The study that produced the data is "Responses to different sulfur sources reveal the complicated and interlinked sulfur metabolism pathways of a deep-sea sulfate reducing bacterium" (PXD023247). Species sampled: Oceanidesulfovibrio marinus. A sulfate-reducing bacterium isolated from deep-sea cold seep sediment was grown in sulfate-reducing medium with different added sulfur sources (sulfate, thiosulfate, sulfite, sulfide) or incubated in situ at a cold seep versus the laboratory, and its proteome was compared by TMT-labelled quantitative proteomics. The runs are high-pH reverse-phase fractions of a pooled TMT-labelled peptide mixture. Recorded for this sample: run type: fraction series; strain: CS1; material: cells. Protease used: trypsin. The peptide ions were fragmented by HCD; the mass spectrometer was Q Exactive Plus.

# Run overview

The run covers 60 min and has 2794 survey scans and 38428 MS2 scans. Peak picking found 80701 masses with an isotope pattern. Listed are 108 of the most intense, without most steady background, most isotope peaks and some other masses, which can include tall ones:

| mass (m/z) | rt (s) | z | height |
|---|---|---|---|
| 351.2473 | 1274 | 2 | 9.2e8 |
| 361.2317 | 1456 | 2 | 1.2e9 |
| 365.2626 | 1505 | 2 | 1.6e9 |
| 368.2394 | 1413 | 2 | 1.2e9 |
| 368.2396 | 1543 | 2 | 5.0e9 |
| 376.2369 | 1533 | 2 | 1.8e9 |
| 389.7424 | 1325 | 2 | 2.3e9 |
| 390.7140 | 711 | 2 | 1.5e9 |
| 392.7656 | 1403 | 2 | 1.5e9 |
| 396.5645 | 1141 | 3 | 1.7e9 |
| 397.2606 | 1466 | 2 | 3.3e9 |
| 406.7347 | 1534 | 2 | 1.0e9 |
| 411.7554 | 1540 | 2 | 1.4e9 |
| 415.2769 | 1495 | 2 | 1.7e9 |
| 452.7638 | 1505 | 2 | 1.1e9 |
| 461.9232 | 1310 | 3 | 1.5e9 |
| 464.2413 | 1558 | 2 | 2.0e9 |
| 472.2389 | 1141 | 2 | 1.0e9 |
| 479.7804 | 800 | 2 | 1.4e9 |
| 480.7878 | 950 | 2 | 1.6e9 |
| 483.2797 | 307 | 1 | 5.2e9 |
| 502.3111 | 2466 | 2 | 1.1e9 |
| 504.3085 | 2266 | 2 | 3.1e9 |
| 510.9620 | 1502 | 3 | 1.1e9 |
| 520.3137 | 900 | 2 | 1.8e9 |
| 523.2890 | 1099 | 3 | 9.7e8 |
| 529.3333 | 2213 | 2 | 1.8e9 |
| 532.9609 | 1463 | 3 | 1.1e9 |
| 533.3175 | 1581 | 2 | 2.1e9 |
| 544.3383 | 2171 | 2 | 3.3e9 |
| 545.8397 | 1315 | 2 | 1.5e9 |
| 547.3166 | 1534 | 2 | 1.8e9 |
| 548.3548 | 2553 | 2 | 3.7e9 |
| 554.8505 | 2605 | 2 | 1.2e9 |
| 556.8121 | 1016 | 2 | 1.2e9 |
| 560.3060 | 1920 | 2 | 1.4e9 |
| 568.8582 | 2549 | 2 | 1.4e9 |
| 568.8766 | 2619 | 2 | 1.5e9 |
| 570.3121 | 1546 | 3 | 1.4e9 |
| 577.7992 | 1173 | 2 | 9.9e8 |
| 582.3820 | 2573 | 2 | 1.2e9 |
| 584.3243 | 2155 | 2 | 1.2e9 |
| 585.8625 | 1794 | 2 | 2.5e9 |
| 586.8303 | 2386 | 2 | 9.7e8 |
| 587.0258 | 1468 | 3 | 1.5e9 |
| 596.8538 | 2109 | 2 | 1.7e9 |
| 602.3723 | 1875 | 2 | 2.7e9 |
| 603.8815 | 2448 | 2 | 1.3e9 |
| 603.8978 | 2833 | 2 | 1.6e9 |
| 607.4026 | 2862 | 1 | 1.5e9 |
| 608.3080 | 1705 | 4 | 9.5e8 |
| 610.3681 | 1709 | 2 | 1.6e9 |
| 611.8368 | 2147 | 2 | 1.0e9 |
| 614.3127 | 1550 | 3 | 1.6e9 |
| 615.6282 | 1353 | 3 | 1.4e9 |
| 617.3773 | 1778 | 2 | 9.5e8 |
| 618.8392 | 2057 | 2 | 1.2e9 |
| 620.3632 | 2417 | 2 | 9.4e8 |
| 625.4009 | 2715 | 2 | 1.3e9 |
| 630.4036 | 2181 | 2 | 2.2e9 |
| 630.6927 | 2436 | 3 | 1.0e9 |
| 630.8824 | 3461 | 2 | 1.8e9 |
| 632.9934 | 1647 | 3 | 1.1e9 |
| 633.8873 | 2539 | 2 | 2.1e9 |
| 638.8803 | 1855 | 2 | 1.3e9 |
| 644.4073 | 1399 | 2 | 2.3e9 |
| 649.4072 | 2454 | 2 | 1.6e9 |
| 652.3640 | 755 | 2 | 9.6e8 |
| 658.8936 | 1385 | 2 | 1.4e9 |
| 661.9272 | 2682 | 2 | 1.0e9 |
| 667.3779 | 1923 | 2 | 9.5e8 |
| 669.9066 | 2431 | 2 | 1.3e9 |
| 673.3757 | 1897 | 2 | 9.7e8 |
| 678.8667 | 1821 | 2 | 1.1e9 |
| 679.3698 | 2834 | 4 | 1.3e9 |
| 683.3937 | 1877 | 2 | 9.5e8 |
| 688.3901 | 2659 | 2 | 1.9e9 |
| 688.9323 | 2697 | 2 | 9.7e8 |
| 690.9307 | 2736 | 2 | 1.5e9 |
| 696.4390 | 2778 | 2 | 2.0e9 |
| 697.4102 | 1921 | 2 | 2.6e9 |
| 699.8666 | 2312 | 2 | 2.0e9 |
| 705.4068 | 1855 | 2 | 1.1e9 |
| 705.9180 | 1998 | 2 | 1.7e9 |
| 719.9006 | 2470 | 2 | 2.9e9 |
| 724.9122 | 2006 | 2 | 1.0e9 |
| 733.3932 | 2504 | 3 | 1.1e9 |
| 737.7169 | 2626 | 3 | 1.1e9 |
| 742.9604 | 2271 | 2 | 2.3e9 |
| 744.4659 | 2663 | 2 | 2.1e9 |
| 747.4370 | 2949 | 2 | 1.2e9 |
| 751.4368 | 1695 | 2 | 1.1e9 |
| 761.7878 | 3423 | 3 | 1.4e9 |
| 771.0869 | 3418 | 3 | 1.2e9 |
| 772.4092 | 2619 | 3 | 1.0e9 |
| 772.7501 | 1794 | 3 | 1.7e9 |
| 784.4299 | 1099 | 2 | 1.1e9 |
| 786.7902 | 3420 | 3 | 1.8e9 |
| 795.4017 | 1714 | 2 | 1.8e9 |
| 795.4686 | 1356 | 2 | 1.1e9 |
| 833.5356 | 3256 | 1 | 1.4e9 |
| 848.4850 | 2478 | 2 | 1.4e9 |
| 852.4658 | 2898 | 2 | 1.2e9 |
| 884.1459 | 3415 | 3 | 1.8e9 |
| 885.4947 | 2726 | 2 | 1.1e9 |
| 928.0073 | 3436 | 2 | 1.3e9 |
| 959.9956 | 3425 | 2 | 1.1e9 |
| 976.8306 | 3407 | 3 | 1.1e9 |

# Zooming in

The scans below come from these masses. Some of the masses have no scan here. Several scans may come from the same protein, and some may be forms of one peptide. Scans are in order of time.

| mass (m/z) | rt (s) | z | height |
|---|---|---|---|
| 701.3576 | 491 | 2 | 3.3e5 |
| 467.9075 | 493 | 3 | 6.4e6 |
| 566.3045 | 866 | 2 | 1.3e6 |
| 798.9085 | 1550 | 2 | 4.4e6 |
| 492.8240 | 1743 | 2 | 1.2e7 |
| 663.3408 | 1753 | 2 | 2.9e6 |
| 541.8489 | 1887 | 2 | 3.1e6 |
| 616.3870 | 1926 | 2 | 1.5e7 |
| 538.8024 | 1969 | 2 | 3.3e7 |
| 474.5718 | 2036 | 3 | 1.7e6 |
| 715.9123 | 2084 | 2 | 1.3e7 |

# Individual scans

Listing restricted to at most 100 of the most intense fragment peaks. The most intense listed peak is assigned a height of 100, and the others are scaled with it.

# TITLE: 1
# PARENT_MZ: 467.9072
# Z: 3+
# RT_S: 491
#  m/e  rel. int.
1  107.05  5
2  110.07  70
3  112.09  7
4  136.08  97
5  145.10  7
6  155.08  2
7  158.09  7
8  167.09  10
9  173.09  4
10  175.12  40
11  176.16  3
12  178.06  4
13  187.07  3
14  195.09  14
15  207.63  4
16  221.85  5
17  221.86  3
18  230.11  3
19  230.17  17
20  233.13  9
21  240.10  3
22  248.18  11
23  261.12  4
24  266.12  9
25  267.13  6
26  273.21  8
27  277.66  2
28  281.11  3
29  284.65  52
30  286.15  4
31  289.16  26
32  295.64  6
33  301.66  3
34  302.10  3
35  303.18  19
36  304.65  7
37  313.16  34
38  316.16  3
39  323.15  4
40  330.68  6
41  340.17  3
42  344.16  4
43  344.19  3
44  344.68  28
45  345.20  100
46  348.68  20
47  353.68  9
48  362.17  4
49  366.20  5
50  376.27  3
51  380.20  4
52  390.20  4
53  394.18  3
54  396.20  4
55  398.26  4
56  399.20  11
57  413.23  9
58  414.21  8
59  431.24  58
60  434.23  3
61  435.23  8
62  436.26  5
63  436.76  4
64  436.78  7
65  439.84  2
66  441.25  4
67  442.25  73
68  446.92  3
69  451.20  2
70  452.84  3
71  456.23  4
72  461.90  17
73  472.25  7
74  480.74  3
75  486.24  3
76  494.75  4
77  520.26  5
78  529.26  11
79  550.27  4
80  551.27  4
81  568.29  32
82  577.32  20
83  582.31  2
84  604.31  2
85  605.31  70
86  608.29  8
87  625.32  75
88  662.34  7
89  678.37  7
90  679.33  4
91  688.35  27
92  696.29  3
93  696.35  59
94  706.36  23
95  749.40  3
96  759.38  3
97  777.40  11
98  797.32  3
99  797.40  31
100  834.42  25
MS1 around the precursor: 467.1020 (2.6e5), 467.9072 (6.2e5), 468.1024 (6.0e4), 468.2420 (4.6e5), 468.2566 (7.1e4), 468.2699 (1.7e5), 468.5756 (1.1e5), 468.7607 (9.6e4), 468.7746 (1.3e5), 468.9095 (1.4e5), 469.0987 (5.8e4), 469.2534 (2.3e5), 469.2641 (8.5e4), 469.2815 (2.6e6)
Likeliest peptide: [TMT6plex]-DPYTAGHQQR
Estimated probability: 0.99
Ion assignments:
110.07,imm. H
112.09,imm. R-NH3
136.08,imm. Y
145.10,internal TA-CO
155.08,internal TA-H2O
158.09,y1-NH3
167.09,internal GH-CO
173.09,internal TA
175.12,y1
195.09,internal GH
230.11,internal TAG
230.17,whole tag
233.13,internal PY-CO
261.12,internal PY
266.12,internal HQ
284.65,y4++
286.15,y2-NH3
303.18,y2
304.65,y5-NH3++
313.16,y5++
323.15,internal GHQ
340.17,y6-NH3++
344.16,internal PYT-H2O
345.20,b1
348.68,y6++
362.17,internal PYT
390.20,y7-H2O++
394.18,internal HQQ
399.20,y7++
413.23,y3-H2O
414.21,y3-NH3
431.24,y3
442.25,b2
451.20,internal GHQQ
461.90,precursor-H2O+++
480.74,y8++
486.24,b7++
520.26,y9-H2O++
529.26,y9++
550.27,b8++
551.27,y4-NH3
568.29,y4
577.32,a3
605.31,b3
608.29,y5-NH3
625.32,y5
678.37,a4
679.33,y6-NH3
688.35,b4-H2O
696.35,y6
706.36,b4
749.40,a5
759.38,b5-H2O
777.40,b5
797.40,y7
834.42,b6

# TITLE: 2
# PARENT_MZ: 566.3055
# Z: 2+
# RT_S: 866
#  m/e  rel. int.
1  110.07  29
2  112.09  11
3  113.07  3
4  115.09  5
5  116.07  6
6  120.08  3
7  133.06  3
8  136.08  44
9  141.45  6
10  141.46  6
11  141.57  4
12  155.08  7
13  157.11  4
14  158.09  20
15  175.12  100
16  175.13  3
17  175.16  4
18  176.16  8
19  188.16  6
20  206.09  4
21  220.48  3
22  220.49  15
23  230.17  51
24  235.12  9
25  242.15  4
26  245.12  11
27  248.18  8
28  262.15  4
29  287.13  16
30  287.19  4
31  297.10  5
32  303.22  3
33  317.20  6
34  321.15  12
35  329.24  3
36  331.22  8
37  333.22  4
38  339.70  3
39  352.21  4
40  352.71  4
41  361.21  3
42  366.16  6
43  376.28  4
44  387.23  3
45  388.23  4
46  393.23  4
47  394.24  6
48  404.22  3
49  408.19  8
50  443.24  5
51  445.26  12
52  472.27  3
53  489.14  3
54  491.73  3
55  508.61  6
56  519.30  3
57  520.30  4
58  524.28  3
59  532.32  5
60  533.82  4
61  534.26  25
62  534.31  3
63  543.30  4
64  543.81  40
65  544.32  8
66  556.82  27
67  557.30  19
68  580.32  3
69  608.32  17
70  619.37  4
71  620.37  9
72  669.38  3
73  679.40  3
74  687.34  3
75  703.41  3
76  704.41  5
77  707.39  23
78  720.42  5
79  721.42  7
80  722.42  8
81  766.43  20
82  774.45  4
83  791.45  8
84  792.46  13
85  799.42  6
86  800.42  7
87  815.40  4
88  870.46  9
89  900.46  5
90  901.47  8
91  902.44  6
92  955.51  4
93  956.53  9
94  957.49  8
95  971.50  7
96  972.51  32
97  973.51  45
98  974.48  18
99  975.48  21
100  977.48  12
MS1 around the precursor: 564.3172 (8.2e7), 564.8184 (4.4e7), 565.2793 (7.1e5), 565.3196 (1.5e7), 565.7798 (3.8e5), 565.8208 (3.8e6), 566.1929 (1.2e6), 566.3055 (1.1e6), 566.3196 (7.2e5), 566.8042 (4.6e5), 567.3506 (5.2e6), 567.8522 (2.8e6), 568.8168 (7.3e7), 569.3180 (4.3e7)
Likeliest peptide: [TMT6plex]-SQYVYSR
Estimated probability: 0.99
Ion assignments:
112.09,imm. R-NH3
136.08,imm. Y
157.11,y1-H2O
158.09,y1-NH3
175.12,y1
230.17,whole tag
245.12,y2-NH3
262.15,y2
317.20,b1
408.19,y3-NH3
445.26,b2
524.28,y4
557.30,precursor-H2O++
580.32,a3
608.32,b3
679.40,a4
687.34,y5
707.39,b4
815.40,y6
870.46,b5
957.49,b6

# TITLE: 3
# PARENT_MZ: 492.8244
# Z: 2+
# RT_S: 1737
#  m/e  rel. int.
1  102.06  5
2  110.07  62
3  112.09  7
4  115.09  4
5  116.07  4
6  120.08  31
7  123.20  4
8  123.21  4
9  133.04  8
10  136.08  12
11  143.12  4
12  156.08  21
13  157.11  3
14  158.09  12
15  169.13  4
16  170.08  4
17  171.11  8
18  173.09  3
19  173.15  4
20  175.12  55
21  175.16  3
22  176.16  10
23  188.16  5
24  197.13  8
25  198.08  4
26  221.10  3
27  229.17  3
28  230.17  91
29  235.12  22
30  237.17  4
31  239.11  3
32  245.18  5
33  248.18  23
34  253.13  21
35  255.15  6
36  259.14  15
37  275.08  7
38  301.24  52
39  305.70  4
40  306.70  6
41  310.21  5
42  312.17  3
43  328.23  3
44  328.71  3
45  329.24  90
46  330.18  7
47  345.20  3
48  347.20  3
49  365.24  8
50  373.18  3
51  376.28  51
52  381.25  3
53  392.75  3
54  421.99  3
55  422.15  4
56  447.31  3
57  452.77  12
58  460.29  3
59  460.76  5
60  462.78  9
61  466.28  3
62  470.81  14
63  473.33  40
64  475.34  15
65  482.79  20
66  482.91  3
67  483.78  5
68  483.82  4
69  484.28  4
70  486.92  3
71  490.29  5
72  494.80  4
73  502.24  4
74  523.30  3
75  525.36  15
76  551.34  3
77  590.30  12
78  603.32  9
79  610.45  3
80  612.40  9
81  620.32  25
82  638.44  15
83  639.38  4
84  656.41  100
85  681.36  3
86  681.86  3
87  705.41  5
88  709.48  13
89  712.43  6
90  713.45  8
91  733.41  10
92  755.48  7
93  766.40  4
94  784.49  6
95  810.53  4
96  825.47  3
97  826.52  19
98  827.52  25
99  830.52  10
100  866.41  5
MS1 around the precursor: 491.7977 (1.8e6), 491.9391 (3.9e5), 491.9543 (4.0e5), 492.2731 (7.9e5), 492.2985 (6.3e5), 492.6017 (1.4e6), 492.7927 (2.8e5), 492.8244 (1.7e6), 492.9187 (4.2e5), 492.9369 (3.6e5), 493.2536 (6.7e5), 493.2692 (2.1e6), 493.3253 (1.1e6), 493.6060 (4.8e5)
Likeliest peptide: [TMT6plex]-VPVIATR
Estimated probability: 0.98
Ion assignments:
112.09,imm. R-NH3
157.11,y1-H2O
158.09,y1-NH3
175.12,y1
230.17,whole tag
259.14,y2-NH3
301.24,a1
310.21,internal PVI
328.71,y6++
329.24,b1
330.18,y3-NH3
347.20,y3
381.25,internal PVIA
460.29,y4
483.82,precursor-H2O++
525.36,b3
610.45,a4
638.44,b4
639.38,y6-NH3
656.41,y6
709.48,b5
810.53,b6

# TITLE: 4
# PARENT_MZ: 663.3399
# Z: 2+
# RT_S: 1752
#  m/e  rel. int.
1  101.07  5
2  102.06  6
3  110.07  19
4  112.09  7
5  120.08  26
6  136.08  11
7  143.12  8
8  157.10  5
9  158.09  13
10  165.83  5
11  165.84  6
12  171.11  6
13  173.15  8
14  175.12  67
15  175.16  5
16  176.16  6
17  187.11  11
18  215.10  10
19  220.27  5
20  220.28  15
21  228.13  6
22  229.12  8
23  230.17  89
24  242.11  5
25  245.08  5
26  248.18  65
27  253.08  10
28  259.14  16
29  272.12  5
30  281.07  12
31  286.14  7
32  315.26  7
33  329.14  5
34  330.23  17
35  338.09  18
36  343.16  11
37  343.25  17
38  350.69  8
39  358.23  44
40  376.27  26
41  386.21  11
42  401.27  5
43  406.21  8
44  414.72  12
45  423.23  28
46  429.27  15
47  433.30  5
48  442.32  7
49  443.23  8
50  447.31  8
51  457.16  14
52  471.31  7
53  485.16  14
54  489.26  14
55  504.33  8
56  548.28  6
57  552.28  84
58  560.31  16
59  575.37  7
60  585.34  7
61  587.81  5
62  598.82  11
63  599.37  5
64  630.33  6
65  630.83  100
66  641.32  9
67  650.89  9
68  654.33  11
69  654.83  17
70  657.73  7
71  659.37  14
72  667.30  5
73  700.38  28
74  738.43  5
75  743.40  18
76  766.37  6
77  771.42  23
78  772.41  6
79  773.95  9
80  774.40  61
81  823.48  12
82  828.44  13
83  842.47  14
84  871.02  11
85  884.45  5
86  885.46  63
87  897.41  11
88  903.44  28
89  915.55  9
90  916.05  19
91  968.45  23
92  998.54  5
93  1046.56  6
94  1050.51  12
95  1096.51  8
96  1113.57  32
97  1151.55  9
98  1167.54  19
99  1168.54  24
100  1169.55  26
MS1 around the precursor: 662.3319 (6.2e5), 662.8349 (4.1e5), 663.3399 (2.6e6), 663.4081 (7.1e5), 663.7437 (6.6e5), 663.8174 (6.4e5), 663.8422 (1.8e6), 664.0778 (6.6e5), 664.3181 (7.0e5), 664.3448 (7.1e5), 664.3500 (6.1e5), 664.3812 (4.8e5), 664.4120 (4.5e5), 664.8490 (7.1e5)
Likeliest peptide: [TMT6plex]-QAMVDEFTR
Estimated probability: 0.99
Ion assignments:
101.07,imm. Q
102.06,imm. E
112.09,imm. R-NH3
120.08,imm. F
158.09,y1-NH3
175.12,y1
230.17,whole tag
259.14,y2-NH3
330.23,a1
358.23,b1
401.27,a2
406.21,y3-NH3
423.23,y3
429.27,b2
552.28,y4
560.31,b3
654.33,precursor-H2O++
654.83,precursor-NH3++
659.37,b4
667.30,y5
766.37,y6
774.40,b5
897.41,y7
903.44,b6
968.45,y8
1050.51,b7
1151.55,b8

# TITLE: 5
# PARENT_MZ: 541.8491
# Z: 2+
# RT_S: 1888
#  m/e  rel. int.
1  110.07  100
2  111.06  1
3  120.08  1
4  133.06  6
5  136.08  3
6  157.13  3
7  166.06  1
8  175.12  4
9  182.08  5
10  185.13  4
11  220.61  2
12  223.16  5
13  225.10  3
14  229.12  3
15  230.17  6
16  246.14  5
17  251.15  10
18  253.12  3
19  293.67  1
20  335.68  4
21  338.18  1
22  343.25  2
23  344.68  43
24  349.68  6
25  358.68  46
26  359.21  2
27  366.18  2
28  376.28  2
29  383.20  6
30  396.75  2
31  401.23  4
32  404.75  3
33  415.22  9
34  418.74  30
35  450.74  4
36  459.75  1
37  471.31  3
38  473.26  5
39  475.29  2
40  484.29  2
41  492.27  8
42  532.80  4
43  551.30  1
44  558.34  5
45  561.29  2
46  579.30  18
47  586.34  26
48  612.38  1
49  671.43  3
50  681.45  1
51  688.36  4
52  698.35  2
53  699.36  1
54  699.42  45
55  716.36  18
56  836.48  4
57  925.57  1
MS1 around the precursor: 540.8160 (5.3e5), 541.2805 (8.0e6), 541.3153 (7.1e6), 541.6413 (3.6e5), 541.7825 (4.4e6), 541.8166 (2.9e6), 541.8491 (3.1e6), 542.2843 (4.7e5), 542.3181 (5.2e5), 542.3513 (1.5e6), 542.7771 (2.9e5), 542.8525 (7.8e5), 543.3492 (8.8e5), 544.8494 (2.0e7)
Likeliest peptide: [TMT6plex]-LQPILNR
Estimated probability: 0.90
Ion assignments:
175.12,y1
230.17,whole tag
343.25,b1
471.31,b2
612.38,y5
681.45,b4

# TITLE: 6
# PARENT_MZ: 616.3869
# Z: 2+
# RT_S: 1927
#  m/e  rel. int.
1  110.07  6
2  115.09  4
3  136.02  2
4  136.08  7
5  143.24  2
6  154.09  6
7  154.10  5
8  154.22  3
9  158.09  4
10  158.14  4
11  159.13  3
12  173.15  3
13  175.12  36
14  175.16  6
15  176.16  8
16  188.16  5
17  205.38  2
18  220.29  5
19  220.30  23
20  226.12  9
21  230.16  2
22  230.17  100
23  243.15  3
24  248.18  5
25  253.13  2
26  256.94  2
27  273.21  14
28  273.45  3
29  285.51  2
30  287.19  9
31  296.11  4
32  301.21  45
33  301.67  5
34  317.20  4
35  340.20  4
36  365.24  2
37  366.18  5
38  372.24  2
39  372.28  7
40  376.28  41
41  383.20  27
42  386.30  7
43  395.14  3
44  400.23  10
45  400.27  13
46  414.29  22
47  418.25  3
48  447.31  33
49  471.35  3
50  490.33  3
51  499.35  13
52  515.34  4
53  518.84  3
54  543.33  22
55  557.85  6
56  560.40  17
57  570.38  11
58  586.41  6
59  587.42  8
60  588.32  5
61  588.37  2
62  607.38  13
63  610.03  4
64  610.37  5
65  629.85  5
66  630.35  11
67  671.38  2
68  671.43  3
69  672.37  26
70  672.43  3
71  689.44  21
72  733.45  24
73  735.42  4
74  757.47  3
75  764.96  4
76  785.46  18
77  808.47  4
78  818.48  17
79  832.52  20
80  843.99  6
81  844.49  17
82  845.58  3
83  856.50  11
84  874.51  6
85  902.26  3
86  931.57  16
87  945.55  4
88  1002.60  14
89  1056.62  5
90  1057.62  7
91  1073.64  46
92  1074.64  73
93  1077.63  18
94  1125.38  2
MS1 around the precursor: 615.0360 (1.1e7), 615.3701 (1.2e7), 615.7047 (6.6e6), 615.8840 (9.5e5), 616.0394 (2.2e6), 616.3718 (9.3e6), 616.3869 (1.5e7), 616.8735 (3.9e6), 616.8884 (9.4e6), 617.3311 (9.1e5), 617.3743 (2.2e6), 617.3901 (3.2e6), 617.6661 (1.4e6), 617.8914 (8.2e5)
Likeliest peptide: [TMT6plex]-ALEEIAK[TMT6plex]
Estimated probability: 0.99
Ion assignments:
230.17,whole tag
273.21,a1
301.21,b1
376.28,y1
386.30,a2
414.29,b2
447.31,y2
515.34,a3
543.33,b3
560.40,y3
607.38,precursor-H2O++
671.43,y4-H2O
672.37,b4
689.44,y4
757.47,a5
785.46,b5
818.48,y5
856.50,b6
931.57,y6
Looks chimeric with: [TMT6plex]-GLVAYVPQR, charge 2, m/z 616.37; its peaks: y1 175.12, y3 400.23, b2 400.27, b3 499.35, b4 570.38, y8 945.55, b8 1057.62

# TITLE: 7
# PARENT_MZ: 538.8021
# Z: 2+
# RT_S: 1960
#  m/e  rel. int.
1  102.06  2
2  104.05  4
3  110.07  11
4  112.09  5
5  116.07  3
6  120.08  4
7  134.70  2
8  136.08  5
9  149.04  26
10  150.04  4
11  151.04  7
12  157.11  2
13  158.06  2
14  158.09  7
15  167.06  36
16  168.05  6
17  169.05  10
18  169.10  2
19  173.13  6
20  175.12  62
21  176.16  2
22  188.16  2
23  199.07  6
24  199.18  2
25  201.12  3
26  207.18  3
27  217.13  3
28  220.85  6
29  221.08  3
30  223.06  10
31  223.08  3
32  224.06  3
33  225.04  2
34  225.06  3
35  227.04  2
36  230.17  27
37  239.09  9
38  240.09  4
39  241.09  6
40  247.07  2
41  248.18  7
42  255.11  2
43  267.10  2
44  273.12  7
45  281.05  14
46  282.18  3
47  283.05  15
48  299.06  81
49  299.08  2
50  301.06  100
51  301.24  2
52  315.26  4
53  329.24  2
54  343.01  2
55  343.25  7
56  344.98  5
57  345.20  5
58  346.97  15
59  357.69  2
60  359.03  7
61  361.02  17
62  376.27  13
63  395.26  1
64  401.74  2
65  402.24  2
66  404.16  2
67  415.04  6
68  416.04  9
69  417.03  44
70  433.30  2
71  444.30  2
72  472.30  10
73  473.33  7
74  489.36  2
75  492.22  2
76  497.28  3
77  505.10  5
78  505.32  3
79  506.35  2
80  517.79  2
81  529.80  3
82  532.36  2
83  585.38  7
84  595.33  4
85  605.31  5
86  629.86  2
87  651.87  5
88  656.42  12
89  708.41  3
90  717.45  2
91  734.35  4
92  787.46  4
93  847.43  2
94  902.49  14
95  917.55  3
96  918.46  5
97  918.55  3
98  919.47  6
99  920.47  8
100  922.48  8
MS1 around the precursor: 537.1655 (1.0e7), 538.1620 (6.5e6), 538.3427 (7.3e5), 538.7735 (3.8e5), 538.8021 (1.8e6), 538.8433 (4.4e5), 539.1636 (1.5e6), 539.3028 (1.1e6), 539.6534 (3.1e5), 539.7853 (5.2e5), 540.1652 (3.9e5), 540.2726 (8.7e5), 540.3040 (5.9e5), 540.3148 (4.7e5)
Likeliest peptide: [TMT6plex]-LEIAMDR
Estimated probability: 0.99
Ion assignments:
102.06,imm. E
104.05,imm. M
112.09,imm. R-NH3
157.11,y1-H2O
158.09,y1-NH3
175.12,y1
230.17,whole tag
273.12,y2-NH3
315.26,a1
343.25,b1
404.16,y3-NH3
444.30,a2
472.30,b2
492.22,y4
529.80,precursor-H2O++
585.38,b3
605.31,y5
656.42,b4
734.35,y6
787.46,b5
902.49,b6

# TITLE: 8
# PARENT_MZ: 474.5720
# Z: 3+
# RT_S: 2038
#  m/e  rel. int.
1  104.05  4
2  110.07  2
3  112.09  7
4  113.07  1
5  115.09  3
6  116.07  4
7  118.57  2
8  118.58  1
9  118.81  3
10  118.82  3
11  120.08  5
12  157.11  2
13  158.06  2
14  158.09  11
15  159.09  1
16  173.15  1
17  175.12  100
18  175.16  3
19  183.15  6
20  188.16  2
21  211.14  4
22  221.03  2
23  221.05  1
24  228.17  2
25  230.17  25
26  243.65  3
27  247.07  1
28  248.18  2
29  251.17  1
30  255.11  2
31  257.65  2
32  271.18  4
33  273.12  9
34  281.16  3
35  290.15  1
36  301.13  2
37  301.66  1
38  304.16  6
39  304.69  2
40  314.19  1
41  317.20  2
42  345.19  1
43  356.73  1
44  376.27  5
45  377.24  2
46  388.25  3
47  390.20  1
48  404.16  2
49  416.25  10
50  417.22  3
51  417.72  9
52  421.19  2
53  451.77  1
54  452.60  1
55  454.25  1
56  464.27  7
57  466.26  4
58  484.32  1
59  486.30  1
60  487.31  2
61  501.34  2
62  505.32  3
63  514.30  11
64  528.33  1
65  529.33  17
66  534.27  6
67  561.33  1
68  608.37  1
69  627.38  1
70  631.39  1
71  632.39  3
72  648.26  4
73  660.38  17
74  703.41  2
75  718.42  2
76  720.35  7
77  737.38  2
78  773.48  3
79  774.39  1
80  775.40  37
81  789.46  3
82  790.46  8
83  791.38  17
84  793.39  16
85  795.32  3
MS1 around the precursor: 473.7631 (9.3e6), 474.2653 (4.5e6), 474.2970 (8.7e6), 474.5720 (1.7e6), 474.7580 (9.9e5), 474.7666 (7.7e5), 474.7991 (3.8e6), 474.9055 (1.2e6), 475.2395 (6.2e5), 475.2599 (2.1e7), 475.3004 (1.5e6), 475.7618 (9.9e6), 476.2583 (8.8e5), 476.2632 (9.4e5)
Likeliest peptide: [TMT6plex]-FHLFGDGDER
Estimated probability: 0.90
Ion assignments:
110.07,imm. H
112.09,imm. R-NH3
120.08,imm. F
157.11,y1-H2O
158.09,y1-NH3
175.12,y1
230.17,whole tag
257.65,b2++
304.16,y2
314.19,b3++
377.24,b1
486.30,a2
514.30,b2
627.38,b3
648.26,y6
795.32,y7

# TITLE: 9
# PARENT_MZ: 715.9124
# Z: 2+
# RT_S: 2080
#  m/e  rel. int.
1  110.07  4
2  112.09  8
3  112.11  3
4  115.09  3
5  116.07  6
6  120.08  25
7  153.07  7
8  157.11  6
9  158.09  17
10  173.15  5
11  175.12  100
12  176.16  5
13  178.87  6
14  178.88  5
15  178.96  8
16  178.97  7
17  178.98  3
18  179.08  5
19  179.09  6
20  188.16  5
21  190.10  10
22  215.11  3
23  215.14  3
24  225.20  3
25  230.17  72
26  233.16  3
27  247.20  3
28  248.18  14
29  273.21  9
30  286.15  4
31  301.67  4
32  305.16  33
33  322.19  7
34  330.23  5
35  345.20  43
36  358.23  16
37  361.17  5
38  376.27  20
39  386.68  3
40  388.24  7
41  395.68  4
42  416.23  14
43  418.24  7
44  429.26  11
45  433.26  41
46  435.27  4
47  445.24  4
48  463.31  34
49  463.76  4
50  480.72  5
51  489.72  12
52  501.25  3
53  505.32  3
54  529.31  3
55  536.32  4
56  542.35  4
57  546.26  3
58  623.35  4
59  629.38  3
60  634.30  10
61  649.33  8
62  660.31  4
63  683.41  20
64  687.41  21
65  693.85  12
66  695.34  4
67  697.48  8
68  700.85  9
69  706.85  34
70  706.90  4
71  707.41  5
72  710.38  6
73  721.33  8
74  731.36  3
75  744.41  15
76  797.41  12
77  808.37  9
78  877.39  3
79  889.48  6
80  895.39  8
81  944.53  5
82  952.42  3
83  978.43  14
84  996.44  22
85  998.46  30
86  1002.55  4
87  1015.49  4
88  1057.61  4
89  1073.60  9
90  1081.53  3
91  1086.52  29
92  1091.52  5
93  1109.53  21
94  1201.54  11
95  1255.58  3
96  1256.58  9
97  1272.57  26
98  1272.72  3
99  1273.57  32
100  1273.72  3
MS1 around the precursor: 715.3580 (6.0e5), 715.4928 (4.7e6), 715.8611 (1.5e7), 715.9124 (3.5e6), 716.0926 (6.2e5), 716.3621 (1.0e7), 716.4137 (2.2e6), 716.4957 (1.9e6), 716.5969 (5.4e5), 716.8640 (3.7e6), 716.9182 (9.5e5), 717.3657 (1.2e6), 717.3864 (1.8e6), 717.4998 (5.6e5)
Likeliest peptide: [TMT6plex]-QALSDSLLAAGR
Estimated probability: 0.99
Ion assignments:
112.09,imm. R-NH3
157.11,y1-H2O
158.09,y1-NH3
175.12,y1
215.11,y2-NH3
230.17,whole tag
286.15,y3-NH3
330.23,a1
358.23,b1
429.26,b2
445.24,y9++
542.35,b3
629.38,b4
687.41,y7
706.90,precursor-H2O++
707.41,precursor-H2O++ isotope
744.41,b5
889.48,y9
944.53,b7
1002.55,y10
1057.61,b8
1073.60,y11

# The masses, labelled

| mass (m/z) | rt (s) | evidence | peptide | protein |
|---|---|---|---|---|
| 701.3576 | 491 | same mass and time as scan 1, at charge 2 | [TMT6plex]-DPYTAGHQQR | HD domain-containing protein (A0A6P1ZKZ5) |
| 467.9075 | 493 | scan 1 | [TMT6plex]-DPYTAGHQQR | HD domain-containing protein (A0A6P1ZKZ5) |
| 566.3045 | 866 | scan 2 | [TMT6plex]-SQYVYSR | Aminotransferase (A0ABX6NGE0) |
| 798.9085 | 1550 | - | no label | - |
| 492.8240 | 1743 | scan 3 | [TMT6plex]-VPVIATR | Glycosyltransferase (A0ABX6NDX1) |
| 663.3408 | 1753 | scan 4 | [TMT6plex]-QAMVDEFTR | Aminotransferase (A0ABX6NGE0) |
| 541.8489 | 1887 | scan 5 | [TMT6plex]-LQPILNR | Glycosyltransferase (A0ABX6NDX1) |
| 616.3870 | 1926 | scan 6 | [TMT6plex]-ALEEIAK[TMT6plex] | HD domain-containing protein (A0A6P1ZKZ5) |
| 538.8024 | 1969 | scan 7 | [TMT6plex]-LEIAMDR | Aminotransferase (A0ABX6NGE0) |
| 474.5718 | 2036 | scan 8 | [TMT6plex]-FHLFGDGDER | Glycosyltransferase (A0ABX6NDX1) |
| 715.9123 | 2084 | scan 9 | [TMT6plex]-QALSDSLLAAGR | Aminotransferase (A0ABX6NGE0) |

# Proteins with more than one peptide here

- Scans 1 and 6: 2 peptides of HD domain-containing protein (DQK91_10215, A0A6P1ZKZ5). These scans cover residues 287-296 and 427-433 of its 459 residues.
- Scans 2, 4, 7 and 9: 4 peptides of Aminotransferase (E8L03_07495, A0ABX6NGE0). These scans cover residues 53-64, 266-274, 276-282 and 351-357 of its 369 residues.
- Scans 3, 5 and 8: 3 peptides of Glycosyltransferase (E8L03_02995, A0ABX6NDX1). These scans cover residues 160-166, 180-186 and 280-289 of its 425 residues.